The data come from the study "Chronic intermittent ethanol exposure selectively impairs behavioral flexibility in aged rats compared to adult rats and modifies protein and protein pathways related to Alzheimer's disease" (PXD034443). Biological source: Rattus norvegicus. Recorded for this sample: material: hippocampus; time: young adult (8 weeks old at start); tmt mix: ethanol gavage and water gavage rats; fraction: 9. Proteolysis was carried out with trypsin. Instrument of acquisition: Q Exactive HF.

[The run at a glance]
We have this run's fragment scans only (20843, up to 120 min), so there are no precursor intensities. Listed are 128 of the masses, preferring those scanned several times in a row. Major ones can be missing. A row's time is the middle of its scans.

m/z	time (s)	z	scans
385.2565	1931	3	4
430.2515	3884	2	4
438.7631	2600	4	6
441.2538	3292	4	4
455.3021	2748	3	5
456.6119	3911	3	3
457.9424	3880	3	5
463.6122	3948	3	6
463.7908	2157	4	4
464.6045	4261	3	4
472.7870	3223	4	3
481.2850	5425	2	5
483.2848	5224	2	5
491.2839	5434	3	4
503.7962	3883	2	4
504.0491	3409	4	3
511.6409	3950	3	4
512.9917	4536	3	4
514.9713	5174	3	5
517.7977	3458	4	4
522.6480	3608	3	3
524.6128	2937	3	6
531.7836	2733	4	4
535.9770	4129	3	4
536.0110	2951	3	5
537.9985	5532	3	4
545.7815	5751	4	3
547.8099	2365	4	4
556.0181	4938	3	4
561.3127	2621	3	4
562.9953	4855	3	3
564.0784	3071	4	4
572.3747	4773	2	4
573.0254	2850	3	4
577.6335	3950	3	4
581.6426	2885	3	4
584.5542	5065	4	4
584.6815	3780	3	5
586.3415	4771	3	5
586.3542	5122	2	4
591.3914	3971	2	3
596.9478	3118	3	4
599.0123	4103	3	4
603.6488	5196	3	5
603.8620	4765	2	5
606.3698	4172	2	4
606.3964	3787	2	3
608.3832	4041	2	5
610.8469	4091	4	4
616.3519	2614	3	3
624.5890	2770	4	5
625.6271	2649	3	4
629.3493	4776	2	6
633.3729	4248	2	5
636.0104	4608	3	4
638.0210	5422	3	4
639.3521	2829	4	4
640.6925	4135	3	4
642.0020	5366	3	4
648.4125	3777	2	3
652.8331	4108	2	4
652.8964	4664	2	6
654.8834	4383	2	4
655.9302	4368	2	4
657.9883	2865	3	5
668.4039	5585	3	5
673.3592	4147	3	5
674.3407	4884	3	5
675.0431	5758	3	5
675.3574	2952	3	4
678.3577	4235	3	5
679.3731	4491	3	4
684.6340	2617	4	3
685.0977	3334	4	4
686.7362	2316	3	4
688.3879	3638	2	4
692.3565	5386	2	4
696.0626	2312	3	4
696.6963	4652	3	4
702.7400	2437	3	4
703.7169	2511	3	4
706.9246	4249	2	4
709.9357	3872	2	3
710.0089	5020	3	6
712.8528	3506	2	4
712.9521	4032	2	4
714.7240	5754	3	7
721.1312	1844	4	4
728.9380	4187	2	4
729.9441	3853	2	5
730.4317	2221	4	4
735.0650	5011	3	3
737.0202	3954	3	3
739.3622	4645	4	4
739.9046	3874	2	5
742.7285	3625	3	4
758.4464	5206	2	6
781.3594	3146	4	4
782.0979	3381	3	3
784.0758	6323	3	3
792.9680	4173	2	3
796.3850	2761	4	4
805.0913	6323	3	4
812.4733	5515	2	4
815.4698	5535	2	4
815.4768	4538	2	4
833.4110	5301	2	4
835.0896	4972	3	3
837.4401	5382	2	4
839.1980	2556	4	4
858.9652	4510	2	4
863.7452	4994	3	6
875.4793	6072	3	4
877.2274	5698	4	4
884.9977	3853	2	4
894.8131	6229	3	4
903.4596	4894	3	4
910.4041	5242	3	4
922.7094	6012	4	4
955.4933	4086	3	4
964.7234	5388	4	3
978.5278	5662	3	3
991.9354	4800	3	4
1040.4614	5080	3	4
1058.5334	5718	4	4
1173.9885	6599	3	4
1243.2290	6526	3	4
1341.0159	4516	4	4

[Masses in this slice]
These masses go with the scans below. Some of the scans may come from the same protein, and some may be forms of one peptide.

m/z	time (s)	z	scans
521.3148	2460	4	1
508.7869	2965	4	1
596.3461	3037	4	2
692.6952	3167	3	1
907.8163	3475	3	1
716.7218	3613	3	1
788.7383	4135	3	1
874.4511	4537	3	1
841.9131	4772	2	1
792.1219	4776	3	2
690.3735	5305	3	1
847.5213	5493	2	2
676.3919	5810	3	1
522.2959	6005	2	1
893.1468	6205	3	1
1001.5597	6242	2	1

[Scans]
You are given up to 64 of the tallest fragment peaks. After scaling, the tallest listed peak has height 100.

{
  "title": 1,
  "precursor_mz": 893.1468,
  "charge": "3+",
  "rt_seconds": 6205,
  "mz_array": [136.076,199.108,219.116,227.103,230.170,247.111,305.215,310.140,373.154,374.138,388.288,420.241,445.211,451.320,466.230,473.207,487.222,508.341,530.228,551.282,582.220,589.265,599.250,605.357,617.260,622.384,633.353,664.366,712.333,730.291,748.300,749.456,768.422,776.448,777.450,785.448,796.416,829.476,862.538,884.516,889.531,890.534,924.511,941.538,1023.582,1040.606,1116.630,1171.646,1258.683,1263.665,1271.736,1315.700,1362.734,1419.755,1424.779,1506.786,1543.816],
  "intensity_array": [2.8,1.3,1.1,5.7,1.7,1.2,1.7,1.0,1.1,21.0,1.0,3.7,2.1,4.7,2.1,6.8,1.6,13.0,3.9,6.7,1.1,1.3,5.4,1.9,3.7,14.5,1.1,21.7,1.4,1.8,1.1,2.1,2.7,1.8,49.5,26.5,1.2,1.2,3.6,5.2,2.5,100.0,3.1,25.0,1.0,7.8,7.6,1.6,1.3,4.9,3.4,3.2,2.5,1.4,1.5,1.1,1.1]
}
Interpreted peaks: {"451.320": "y1", "508.341": "y2", "622.384": "y3", "785.448": "y4", "884.516": "y5", "941.538": "y6", "1040.606": "y7", "1171.646": "y8", "1258.683": "y9", "1315.700": "y10", "420.241": "b1", "551.282": "b2", "664.366": "b3", "777.450": "b4", "890.534": "b5", "1116.630": "b7", "1263.665": "b8", "1362.734": "b9", "1419.755": "b10", "1506.786": "b11", "605.357": "y3-NH3", "768.422": "y4-NH3", "924.511": "y6-NH3", "1023.582": "y7-NH3", "749.456": "a4", "862.538": "a5", "199.108": "PE-CO internal", "219.116": "M[+15.9949]V-CO internal", "227.103": "PE internal", "247.111": "M[+15.9949]V internal", "374.138": "PEM[+15.9949] internal", "473.207": "PEM[+15.9949]V internal", "487.222": "LPEM[+15.9949] internal", "530.228": "PEM[+15.9949]VG internal", "617.260": "PEM[+15.9949]VGS internal", "136.076": "Imm-Y", "305.215": "whole tag"}
Matches:
* [+304.2071]-DMIILPEM[+15.9949]VGSMVGVYNGK[+304.2071], 99%
Protein: Small ribosomal subunit protein uS19 (Rps15, P62845)

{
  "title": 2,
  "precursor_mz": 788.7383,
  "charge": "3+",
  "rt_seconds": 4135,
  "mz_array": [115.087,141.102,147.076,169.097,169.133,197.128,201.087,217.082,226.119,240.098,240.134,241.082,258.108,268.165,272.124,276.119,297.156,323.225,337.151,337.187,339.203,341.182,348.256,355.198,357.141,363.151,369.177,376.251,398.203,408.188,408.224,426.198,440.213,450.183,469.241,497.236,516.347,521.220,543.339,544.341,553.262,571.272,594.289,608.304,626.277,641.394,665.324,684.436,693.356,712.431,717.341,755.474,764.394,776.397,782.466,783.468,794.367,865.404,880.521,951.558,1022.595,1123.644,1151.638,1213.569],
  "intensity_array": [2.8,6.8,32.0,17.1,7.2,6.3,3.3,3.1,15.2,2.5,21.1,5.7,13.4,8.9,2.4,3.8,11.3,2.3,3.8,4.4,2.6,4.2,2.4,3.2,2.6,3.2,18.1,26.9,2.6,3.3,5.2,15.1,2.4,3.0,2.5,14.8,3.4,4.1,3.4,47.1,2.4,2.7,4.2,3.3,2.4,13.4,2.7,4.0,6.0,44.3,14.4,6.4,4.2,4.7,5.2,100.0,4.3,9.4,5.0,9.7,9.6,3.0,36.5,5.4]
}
Interpreted peaks: {"147.076": "y1", "276.119": "y2", "363.151": "y3", "450.183": "y4", "521.220": "y5", "717.341": "y7", "1213.569": "y12", "376.251": "b1", "544.341": "b3", "641.394": "b4", "712.431": "b5", "783.468": "b6", "880.521": "b7", "951.558": "b8", "1022.595": "b9", "1151.638": "b10", "258.108": "y2-H2O", "348.256": "a1", "516.347": "a3", "684.436": "a5", "755.474": "a6", "1123.644": "a10", "141.102": "PA-CO internal", "169.097": "PA internal", "169.133": "PV-CO internal", "197.128": "PV internal", "201.087": "AE internal", "217.082": "SE internal", "226.119": "PQ internal", "240.134": "APA internal", "268.165": "APV internal", "272.124": "AAE internal", "297.156": "PQA internal", "337.187": "PAPA internal", "339.203": "APVA internal", "355.198": "PVAS internal", "369.177": "PAAE internal", "408.224": "PAPAA internal", "426.198": "AEPQ internal", "497.236": "PQAEA internal", "571.272": "PVASSE internal", "594.289": "PAAEPQ internal"}
Matches:
* [+304.2071]-APAPAAPAAEPQAEAPVASSEQ, 99%
Protein: Brain acid soluble protein 1 (Basp1, Q05175)

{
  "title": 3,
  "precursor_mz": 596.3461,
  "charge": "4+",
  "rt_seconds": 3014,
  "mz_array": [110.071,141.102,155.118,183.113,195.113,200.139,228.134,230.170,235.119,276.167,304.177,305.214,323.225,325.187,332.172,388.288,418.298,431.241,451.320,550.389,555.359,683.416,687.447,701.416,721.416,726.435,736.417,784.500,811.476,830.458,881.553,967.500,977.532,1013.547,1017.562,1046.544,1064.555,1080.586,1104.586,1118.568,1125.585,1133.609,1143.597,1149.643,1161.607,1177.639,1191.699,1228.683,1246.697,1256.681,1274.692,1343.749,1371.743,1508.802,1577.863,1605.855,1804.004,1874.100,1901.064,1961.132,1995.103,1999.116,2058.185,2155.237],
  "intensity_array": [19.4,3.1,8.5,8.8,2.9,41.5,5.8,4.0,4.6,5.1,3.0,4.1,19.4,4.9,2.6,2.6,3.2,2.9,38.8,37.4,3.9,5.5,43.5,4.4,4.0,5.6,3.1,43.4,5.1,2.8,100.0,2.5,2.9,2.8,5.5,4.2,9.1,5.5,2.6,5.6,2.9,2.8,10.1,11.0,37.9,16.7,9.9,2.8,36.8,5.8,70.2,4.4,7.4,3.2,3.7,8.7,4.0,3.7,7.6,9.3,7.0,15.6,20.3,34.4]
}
Interpreted peaks: {"451.320": "y1", "550.389": "y2", "687.447": "y3", "784.500": "y4", "881.553": "y5", "332.172": "PPH internal", "431.241": "PPHV internal", "110.071": "Imm-H", "305.214": "whole tag"}
Matches:
* [+304.2071]-NLPPSGTVSSSGIPPHVK[+304.2071], 90%
Protein: G3BP stress granule assembly factor 2 (G3bp2, A0ABK0L449)

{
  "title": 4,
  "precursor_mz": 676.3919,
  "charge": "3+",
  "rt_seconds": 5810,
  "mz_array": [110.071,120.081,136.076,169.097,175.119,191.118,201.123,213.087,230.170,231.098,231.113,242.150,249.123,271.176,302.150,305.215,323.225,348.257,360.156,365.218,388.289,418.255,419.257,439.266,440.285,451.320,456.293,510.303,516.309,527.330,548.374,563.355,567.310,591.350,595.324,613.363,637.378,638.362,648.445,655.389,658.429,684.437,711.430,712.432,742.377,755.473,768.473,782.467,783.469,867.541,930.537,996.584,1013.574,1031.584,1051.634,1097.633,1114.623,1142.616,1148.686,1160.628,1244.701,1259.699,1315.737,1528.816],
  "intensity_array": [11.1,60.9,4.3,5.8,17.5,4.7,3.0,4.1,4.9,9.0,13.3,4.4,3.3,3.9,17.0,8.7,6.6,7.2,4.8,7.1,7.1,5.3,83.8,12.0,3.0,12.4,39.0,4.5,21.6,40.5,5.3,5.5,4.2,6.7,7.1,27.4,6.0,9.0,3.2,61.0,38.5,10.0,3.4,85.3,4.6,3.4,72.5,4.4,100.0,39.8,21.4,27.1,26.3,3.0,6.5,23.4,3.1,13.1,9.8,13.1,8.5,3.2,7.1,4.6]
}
Interpreted peaks: {"175.119": "y1", "456.293": "y4", "527.330": "y5", "655.389": "y6", "768.473": "y7", "867.541": "y8", "996.584": "y9", "1097.633": "y10", "1244.701": "y11", "1315.737": "y12", "419.257": "b1", "516.309": "b2", "613.363": "b3", "712.432": "b4", "783.469": "b5", "930.537": "b6", "1031.584": "b7", "1160.628": "b8", "1259.699": "b9", "271.176": "y2-NH3", "439.266": "y4-NH3", "510.303": "y5-NH3", "638.362": "y6-NH3", "1013.574": "b7-H2O", "1142.616": "b8-H2O", "684.437": "a4", "755.473": "a5", "169.097": "AP internal", "213.087": "TE-H2O internal", "231.098": "TE internal", "231.113": "FT-H2O internal", "242.150": "LQ internal", "249.123": "FT internal", "365.218": "PPVA internal", "120.081": "Imm-F", "305.215": "whole tag"}
Matches:
* [+304.2071]-NPPVAFTEVLQAPAIR, 99%
Protein: Protein phosphatase 1, regulatory subunit 3F (Ppp1r3f, A0A8I6AHW4)

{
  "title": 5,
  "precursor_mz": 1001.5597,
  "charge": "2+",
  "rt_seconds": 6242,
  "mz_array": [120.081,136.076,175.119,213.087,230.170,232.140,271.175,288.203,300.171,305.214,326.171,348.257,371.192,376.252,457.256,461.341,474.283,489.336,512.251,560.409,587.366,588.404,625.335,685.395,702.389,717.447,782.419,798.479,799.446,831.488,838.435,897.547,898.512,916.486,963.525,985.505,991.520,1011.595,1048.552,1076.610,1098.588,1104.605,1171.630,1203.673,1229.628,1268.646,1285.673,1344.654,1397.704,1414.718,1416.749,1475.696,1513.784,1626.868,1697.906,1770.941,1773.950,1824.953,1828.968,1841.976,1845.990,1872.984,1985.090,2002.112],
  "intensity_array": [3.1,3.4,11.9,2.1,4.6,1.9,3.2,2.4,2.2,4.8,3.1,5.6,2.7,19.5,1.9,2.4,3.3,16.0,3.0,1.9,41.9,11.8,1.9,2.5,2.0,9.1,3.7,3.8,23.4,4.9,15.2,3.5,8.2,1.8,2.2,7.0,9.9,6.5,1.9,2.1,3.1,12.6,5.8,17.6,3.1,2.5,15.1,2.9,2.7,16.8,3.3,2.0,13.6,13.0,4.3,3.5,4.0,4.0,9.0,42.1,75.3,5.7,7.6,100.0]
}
Interpreted peaks: {"175.119": "y1", "288.203": "y2", "474.283": "y3", "587.366": "y4", "702.389": "y5", "799.446": "y6", "898.512": "y7", "1011.595": "y8", "1171.630": "y9", "1285.673": "y10", "1414.718": "y11", "1513.784": "y12", "1626.868": "y13", "376.252": "b1", "489.336": "b2", "588.404": "b3", "717.447": "b4", "831.488": "b5", "991.520": "b6", "1104.605": "b7", "1203.673": "b8", "271.175": "y2-NH3", "457.256": "y3-NH3", "782.419": "y6-NH3", "1268.646": "y10-NH3", "348.257": "a1", "461.341": "a2", "560.409": "a3", "963.525": "a6", "1076.610": "a7", "2002.112": "prec", "213.087": "PD internal", "300.171": "LW internal", "326.171": "PDL internal", "512.251": "PDLW internal", "625.335": "PDLWI internal", "305.214": "whole tag"}
Matches:
* [+304.2071]-ALVENC[+57.0215]LVPDLWIR, 99%
Protein: Spliceosome associated factor 3, U4/U6 recycling protein (Sart3, D3ZAS8)

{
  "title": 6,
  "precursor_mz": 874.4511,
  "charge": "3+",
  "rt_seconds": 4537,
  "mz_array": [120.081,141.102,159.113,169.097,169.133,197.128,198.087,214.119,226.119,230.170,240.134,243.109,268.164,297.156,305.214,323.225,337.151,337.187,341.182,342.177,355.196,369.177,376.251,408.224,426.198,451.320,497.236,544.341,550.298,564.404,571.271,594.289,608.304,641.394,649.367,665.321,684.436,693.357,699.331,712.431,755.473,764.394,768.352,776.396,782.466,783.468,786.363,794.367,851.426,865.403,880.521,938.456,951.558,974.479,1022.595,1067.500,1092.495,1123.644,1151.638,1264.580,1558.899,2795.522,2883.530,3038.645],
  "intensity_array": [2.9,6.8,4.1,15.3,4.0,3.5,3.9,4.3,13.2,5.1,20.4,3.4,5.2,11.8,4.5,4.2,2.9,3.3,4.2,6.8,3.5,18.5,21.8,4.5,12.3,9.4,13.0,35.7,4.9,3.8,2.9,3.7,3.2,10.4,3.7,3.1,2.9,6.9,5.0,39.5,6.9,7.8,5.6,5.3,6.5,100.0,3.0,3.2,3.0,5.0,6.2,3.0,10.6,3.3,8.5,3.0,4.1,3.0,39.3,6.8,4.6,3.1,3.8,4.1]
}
Relative to scan 2, this peptide measures about 257.14 Da heavier. Shared peaks include scan 2's b3, b4, b5, b6, b7, b8, b9 and b10. Shifted by that mass: scan 2's y7 to 974.479 (y10 here).
Interpreted peaks: {"974.479": "y10", "376.251": "b1", "544.341": "b3", "641.394": "b4", "712.431": "b5", "783.468": "b6", "880.521": "b7", "951.558": "b8", "1022.595": "b9", "1151.638": "b10", "684.436": "a5", "755.473": "a6", "1123.644": "a10", "141.102": "PA-CO internal", "169.097": "PA internal", "169.133": "PV-CO internal", "197.128": "PV internal", "226.119": "PQ internal", "240.134": "APA internal", "268.164": "APV internal", "297.156": "PQA internal", "337.187": "PAPA internal", "355.196": "PVAS internal", "369.177": "PAAE internal", "408.224": "PAPAA internal", "426.198": "AEPQ internal", "497.236": "PQAEA internal", "571.271": "PVASSE internal", "594.289": "PAAEPQ internal", "305.214": "whole tag"}
Matches:
* [+304.2071]-APAPAAPAAEPQAEAPVASSEQSVA, 90%
Protein: Brain acid soluble protein 1 (Basp1, Q05175)

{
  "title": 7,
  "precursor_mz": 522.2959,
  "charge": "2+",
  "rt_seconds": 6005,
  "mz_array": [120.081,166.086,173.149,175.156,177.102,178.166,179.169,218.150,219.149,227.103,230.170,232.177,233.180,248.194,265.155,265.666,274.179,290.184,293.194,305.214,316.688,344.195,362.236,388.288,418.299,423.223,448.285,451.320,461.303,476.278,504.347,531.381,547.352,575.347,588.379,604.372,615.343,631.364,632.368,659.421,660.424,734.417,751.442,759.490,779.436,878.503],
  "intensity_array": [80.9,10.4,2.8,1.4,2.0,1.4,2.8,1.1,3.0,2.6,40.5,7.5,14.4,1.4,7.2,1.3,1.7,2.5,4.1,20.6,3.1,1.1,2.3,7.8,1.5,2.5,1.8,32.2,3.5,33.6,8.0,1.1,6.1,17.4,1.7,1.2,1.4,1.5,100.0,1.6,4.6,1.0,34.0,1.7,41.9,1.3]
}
Interpreted peaks: {"166.086": "y1", "265.155": "y2", "362.236": "b1", "476.278": "b2", "575.347": "b3", "632.368": "b4", "779.436": "b5", "878.503": "b6", "615.343": "b4-NH3", "448.285": "a2", "547.352": "a3", "604.372": "a4", "751.442": "a5", "120.081": "Imm-F", "305.214": "whole tag"}
Matches:
* [+304.2071]-GNVGFVF, 98%
Protein: Large ribosomal subunit protein uL10 (Rplp0, P19945)

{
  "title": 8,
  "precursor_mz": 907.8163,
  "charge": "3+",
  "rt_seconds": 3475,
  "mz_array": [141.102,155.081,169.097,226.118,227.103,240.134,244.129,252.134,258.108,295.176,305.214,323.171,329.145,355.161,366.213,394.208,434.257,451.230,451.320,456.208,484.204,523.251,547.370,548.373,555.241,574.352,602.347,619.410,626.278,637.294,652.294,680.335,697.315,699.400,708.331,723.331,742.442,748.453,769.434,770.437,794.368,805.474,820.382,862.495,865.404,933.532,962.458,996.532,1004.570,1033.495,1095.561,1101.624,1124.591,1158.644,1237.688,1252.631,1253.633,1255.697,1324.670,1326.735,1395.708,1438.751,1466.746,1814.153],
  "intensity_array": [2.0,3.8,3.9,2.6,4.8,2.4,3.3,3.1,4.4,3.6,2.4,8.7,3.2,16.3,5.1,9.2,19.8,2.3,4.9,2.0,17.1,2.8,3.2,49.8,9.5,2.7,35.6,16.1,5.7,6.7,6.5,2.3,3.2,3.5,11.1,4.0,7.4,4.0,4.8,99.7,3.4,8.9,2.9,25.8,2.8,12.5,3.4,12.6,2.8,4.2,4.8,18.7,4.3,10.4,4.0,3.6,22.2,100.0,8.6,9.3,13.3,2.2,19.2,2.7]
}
Interpreted peaks: {"451.320": "y1", "548.373": "y2", "619.410": "y3", "748.453": "y4", "805.474": "y5", "862.495": "y6", "933.532": "y7", "1004.570": "y8", "1101.624": "y9", "1158.644": "y10", "1255.697": "y11", "1326.735": "y12", "434.257": "b1", "602.347": "b3", "699.400": "b4", "770.437": "b5", "996.532": "b7", "1124.591": "b8", "1253.633": "b9", "1324.670": "b10", "1395.708": "b11", "1466.746": "b12", "366.213": "y4-NH3^2+", "1237.688": "y11-H2O", "574.352": "a3", "742.442": "a5", "1438.751": "a12", "141.102": "PA-CO internal", "155.081": "PG internal", "169.097": "PA internal", "226.118": "APG internal", "227.103": "PE internal", "240.134": "APA internal", "252.134": "PGP internal", "258.108": "EQ internal", "323.171": "APGP internal", "329.145": "QEA internal", "355.161": "PEQ internal", "394.208": "PGPAA internal", "451.230": "PGPAAG internal", "484.204": "PEQE internal", "523.251": "PAPEQ internal", "555.241": "PEQEA internal", "626.278": "PEQEAA internal", "652.294": "PAPEQE internal", "305.214": "whole tag"}
Matches:
* [+304.2071]-EPAPAPEQEAAAPGPAAGGEAPK[+304.2071], 99%
Protein: Brain acid soluble protein 1 (Basp1, Q05175)

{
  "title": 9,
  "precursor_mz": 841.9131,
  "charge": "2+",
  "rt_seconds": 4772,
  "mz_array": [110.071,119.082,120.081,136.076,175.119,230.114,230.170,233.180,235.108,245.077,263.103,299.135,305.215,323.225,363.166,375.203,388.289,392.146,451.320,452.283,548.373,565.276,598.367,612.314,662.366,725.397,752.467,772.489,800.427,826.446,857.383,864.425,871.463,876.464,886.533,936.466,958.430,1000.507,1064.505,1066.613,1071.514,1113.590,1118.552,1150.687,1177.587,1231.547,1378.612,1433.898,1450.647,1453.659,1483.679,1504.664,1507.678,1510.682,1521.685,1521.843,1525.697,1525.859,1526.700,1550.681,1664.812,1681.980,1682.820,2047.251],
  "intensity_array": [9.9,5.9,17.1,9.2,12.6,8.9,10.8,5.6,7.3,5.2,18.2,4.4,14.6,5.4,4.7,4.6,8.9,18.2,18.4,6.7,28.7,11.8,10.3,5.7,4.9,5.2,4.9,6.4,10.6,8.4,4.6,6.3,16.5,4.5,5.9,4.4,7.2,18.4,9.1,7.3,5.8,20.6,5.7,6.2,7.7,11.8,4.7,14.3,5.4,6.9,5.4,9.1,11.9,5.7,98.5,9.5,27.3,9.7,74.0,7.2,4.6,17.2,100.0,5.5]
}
Interpreted peaks: {"175.119": "y1", "565.276": "y5", "857.383": "y7", "958.430": "y8", "1071.514": "y9", "1231.547": "y10", "452.283": "b1", "612.314": "b2", "725.397": "b3", "826.446": "b4", "1118.552": "b6", "1682.820": "prec", "120.081": "Imm-F", "136.076": "Imm-Y", "305.215": "whole tag"}
Matches:
* [+304.2071]-FC[+57.0215]LTYEASMTR, 90%
Protein: Carnitine O-palmitoyltransferase 1, liver isoform (Cpt1a, P32198) (or a close relative)

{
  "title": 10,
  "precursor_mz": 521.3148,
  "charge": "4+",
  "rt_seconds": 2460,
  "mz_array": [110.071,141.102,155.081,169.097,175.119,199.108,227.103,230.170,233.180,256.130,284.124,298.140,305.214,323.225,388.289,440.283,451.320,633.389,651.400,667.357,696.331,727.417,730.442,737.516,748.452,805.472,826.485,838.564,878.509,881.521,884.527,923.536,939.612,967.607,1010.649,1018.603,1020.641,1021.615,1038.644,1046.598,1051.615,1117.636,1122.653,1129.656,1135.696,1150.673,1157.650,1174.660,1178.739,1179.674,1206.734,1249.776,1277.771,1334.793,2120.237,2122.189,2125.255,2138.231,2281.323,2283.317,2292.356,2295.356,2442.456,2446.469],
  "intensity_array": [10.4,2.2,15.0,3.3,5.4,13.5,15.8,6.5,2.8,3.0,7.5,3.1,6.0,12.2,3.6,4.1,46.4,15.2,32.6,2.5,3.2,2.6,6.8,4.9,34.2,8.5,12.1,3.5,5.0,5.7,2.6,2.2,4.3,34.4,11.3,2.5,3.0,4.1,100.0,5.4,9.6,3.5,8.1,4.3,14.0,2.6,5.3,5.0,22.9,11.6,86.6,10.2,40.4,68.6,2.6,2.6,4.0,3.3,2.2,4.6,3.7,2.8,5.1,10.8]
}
Interpreted peaks: {"451.320": "y1", "651.400": "y3", "748.452": "y4", "805.472": "y5", "737.516": "b1", "838.564": "b2", "967.607": "b3", "1038.644": "b4", "1135.696": "b5", "1206.734": "b6", "1277.771": "b7", "1334.793": "b8", "633.389": "y3-H2O", "730.442": "y4-H2O", "1020.641": "b4-H2O", "1021.615": "b4-NH3", "939.612": "a3", "1010.649": "a4", "1178.739": "a6", "1249.776": "a7", "141.102": "AP-CO internal", "155.081": "GP internal", "169.097": "AP internal", "199.108": "PE-CO internal", "227.103": "PE internal", "284.124": "GPE internal", "298.140": "EAP internal", "305.214": "whole tag"}
Matches:
* [+304.2071]-K[+304.2071]TEAPAAGPEAK[+304.2071], 99%
Protein: Brain acid soluble protein 1 (Basp1, Q05175)

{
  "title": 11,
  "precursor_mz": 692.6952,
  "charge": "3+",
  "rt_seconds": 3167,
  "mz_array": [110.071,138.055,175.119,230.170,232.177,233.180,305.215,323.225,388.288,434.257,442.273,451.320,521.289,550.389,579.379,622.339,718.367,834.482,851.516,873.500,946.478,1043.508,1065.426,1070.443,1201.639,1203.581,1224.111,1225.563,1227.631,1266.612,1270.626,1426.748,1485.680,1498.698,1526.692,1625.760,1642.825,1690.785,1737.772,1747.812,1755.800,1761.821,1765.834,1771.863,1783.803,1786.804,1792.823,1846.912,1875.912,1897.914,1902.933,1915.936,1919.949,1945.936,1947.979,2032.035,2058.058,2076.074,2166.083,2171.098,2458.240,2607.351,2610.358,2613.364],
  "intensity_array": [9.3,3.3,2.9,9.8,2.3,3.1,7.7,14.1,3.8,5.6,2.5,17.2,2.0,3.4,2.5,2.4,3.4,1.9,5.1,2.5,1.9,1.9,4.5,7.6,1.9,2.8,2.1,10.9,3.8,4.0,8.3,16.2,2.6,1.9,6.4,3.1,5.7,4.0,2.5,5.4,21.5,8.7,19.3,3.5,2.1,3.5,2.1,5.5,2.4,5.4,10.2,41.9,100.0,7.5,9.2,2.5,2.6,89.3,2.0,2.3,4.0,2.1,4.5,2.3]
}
Interpreted peaks: {"451.320": "y1", "550.389": "y2", "851.516": "y5", "1201.639": "y9", "1426.748": "y11", "1642.825": "y13", "434.257": "b1", "521.289": "b2", "946.478": "b6", "1225.563": "b9", "1526.692": "b12", "1625.760": "b13", "834.482": "y5-NH3", "622.339": "a3", "1498.698": "a12", "2076.074": "prec", "305.215": "whole tag"}
Matches:
* [+304.2071]-ESEPQAAADATEVK[+304.2071] plus a sodium ion in place of a proton (+21.982 Da), site not determined, 90%
Protein: Brain acid soluble protein 1 (Basp1, Q05175)

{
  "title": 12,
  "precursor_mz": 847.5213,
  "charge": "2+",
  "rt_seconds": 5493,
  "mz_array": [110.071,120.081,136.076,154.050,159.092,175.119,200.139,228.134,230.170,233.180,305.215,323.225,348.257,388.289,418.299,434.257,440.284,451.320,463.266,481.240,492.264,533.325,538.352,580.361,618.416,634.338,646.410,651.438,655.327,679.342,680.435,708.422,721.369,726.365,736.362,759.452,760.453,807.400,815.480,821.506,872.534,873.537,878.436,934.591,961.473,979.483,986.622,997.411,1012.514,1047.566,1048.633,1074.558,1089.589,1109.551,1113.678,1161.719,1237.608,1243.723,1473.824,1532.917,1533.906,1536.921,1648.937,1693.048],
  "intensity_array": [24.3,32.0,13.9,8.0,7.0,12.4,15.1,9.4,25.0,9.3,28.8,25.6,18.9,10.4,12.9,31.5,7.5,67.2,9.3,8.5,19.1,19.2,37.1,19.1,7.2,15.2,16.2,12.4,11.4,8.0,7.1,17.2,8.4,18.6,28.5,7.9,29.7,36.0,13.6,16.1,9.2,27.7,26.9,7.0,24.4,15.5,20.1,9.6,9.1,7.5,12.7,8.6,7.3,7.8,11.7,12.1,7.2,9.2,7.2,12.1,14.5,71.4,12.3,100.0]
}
Interpreted peaks: {"451.320": "y1", "580.361": "y2", "708.422": "y3", "821.506": "y4", "934.591": "y5", "1048.633": "y6", "1161.719": "y7", "434.257": "b1", "533.325": "b2", "646.410": "b3", "760.453": "b4", "873.537": "b5", "986.622": "b6", "1243.723": "b8", "618.416": "a3", "440.284": "VLNL internal", "305.215": "whole tag"}
Matches:
* [+304.2071]-EVLNLLQEK[+304.2071], 99%
Protein: Monofunctional C1-tetrahydrofolate synthase, mitochondrial (Mthfd1l, B2GUZ3)

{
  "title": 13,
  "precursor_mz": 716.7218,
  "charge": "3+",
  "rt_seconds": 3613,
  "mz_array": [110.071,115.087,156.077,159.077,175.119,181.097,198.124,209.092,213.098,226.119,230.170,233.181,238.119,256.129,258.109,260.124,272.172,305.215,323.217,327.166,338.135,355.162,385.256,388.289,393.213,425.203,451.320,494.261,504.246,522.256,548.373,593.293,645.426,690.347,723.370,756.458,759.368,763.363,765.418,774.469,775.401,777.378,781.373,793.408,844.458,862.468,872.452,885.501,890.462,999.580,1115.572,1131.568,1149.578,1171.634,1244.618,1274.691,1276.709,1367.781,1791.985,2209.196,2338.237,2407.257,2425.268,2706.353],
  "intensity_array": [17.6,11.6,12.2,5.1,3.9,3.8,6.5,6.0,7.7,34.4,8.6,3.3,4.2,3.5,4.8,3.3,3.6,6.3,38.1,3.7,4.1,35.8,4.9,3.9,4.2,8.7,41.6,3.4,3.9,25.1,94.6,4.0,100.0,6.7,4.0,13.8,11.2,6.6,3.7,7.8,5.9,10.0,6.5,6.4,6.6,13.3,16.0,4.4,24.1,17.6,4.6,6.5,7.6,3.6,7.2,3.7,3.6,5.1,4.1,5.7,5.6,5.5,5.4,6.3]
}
Interpreted peaks: {"451.320": "y1", "548.373": "y2", "645.426": "y3", "323.217": "y3^2+", "774.469": "y4", "999.580": "y6", "1367.781": "y10", "1791.985": "y14", "159.077": "b2", "260.124": "b3", "781.373": "b8", "1149.578": "b12", "756.458": "y4-H2O", "885.501": "y5-NH3", "763.363": "b8-H2O", "1131.568": "b12-H2O", "198.124": "PQ-CO internal", "226.119": "PQ internal", "238.119": "PAS-H2O internal", "256.129": "PAS internal", "258.109": "QE internal", "355.162": "PQE internal", "393.213": "TPPP internal", "425.203": "PPTE internal", "522.256": "PPPTE internal", "593.293": "PPTEPA internal", "305.215": "whole tag"}
Matches:
* SATPPPTEPASLPQEPPK[+304.2071], 99%
Protein: G3BP stress granule assembly factor 2 (G3bp2, A0ABK0L449)

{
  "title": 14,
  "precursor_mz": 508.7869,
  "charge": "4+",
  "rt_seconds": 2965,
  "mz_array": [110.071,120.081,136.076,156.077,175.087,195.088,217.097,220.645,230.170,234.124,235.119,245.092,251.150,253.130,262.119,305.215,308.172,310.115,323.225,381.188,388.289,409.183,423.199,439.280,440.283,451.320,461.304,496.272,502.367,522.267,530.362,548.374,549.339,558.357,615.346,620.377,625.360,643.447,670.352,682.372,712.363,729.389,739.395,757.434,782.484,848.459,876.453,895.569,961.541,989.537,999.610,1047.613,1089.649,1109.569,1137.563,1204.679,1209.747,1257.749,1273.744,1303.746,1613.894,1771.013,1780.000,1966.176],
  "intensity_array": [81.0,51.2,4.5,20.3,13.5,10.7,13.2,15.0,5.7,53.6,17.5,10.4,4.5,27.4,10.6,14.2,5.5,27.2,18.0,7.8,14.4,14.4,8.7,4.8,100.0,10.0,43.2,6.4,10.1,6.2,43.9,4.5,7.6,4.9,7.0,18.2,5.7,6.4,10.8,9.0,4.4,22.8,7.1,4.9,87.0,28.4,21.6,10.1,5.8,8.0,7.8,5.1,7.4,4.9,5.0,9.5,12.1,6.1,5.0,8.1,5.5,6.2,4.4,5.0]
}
Interpreted peaks: {"156.077": "y1", "253.130": "y2", "782.484": "y4", "895.569": "y5", "1089.649": "y7", "1204.679": "y8", "1303.746": "y9", "729.389": "b3", "1137.563": "b7", "1780.000": "b10", "235.119": "y2-H2O", "712.363": "b3-NH3", "1109.569": "a7", "308.172": "GHI internal", "310.115": "DGH internal", "409.183": "VDGH internal", "423.199": "DGHI internal", "643.447": "IPK[+304.2071] internal", "110.071": "Imm-H", "120.081": "Imm-F", "136.076": "Imm-Y", "305.215": "whole tag"}
Matches:
* [+304.2071]-NFYVDGHIPK[+304.2071]PH, 99%
Protein: Ferredoxin-2, mitochondrial (Fdx2, A6JNN6)

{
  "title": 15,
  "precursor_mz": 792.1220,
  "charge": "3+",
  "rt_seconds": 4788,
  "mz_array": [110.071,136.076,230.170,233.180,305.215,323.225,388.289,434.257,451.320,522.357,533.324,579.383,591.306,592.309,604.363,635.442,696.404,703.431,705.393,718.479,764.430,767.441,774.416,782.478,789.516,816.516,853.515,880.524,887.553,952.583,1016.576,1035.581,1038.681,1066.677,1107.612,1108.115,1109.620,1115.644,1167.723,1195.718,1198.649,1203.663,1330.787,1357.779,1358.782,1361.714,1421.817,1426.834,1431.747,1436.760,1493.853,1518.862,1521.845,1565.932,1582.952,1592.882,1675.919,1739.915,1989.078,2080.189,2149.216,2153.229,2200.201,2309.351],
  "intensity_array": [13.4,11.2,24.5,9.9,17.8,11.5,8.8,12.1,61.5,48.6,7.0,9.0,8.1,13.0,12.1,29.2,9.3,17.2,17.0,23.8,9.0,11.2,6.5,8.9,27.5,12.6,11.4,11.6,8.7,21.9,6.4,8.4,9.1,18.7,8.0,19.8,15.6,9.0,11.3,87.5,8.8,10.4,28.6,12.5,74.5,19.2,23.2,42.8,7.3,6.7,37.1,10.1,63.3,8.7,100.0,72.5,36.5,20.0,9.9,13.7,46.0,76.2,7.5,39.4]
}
Interpreted peaks: {"451.320": "y1", "522.357": "y2", "635.442": "y3", "782.478": "y4", "853.515": "y5", "1016.576": "y6", "1066.677": "b4", "1195.718": "b5", "1358.782": "b6", "1521.845": "b7", "1592.882": "b8", "1739.915": "b9", "718.479": "y4-CH4SO", "789.516": "y5-CH4SO", "952.583": "y6-CH4SO", "1115.644": "y7-CH4SO", "1675.919": "b9-CH4SO", "1038.681": "a4", "1167.723": "a5", "1330.787": "a6", "1493.853": "a7", "136.076": "Imm-Y", "305.215": "whole tag"}
Matches:
* [+304.2071]-K[+304.2071]SEIEYYAM[+15.9949]LAK[+304.2071], 99%
Protein: Large ribosomal subunit protein eL30 (Rpl30, P62890)

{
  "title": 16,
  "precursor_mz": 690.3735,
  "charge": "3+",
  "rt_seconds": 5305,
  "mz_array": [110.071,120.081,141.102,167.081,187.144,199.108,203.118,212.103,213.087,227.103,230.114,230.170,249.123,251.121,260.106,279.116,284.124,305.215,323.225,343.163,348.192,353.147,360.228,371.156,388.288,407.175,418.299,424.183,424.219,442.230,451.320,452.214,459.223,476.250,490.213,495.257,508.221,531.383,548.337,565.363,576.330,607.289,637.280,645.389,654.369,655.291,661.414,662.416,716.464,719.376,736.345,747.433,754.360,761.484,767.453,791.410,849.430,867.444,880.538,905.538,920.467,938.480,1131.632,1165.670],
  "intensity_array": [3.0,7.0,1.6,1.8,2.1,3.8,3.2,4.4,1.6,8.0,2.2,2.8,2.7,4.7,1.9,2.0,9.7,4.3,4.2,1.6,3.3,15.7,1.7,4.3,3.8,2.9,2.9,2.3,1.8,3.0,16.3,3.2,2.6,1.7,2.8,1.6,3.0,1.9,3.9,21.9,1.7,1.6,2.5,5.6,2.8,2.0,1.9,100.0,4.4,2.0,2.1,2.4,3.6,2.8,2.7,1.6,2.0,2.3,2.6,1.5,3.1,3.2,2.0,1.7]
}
Interpreted peaks: {"451.320": "y1", "565.363": "y2", "662.416": "y3", "761.484": "y4", "905.538": "y6", "1131.632": "y8", "279.116": "b2", "407.175": "b3", "508.221": "b4", "655.291": "b5", "754.360": "b6", "867.444": "b7", "938.480": "b8", "548.337": "y2-NH3", "645.389": "y3-NH3", "490.213": "b4-H2O", "637.280": "b5-H2O", "736.345": "b6-H2O", "849.430": "b7-H2O", "920.467": "b8-H2O", "251.121": "a2", "199.108": "PE-CO internal", "212.103": "PN internal", "227.103": "PE internal", "230.114": "QT internal", "249.123": "TF internal", "260.106": "MQ internal", "284.124": "PEG internal", "348.192": "TFV internal", "360.228": "FVL internal", "371.156": "PEGS internal", "476.250": "QTFV internal", "120.081": "Imm-F", "305.215": "whole tag"}
Matches:
* FMQTFVLAPEGSVPNK[+304.2071], 99%
Protein: G3BP stress granule assembly factor 2 (G3bp2, A0ABK0L449)

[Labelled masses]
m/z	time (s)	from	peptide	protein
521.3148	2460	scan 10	[+304.2071]-K[+304.2071]TEAPAAGPEAK[+304.2071]	Basp1
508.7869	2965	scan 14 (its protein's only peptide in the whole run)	[+304.2071]-NFYVDGHIPK[+304.2071]PH	Fdx2 (rests on one peptide)
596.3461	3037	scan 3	[+304.2071]-NLPPSGTVSSSGIPPHVK[+304.2071]	G3bp2
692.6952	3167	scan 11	[+304.2071]-ESEPQAAADATEVK[+304.2071] and a sodium ion in place of a proton (+21.982 Da), position not fixed by the fragments	Basp1
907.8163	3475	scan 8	[+304.2071]-EPAPAPEQEAAAPGPAAGGEAPK[+304.2071]	Basp1
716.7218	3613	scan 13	SATPPPTEPASLPQEPPK[+304.2071]	G3bp2
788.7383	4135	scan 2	[+304.2071]-APAPAAPAAEPQAEAPVASSEQ	Basp1
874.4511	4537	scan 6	[+304.2071]-APAPAAPAAEPQAEAPVASSEQSVA	Basp1
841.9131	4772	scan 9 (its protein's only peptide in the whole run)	[+304.2071]-FC[+57.0215]LTYEASMTR	Cpt1a (or a close relative) (rests on one peptide)
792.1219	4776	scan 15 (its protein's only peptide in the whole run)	[+304.2071]-K[+304.2071]SEIEYYAM[+15.9949]LAK[+304.2071]	Rpl30 (rests on one peptide)
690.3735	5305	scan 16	FMQTFVLAPEGSVPNK[+304.2071]	G3bp2
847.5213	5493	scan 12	[+304.2071]-EVLNLLQEK[+304.2071]	Mthfd1l
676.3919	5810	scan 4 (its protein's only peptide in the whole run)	[+304.2071]-NPPVAFTEVLQAPAIR	Ppp1r3f (rests on one peptide)
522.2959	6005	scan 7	[+304.2071]-GNVGFVF	Rplp0
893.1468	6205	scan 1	[+304.2071]-DMIILPEM[+15.9949]VGSMVGVYNGK[+304.2071]	Rps15
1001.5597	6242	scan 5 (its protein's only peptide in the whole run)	[+304.2071]-ALVENC[+57.0215]LVPDLWIR	Sart3 (rests on one peptide)

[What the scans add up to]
- Scans 2, 6, 8, 10 and 11: 5 peptides of Brain acid soluble protein 1 (Basp1, Q05175). These scans cover residues 39-52, 100-122, 146-157 and 193-217 of its 220 residues.
- Scans 3, 13 and 16: 3 peptides of G3BP stress granule assembly factor 2 (G3bp2, A0ABK0L449). These scans cover residues 125-140, 242-259 and 270-287 of its 499 residues.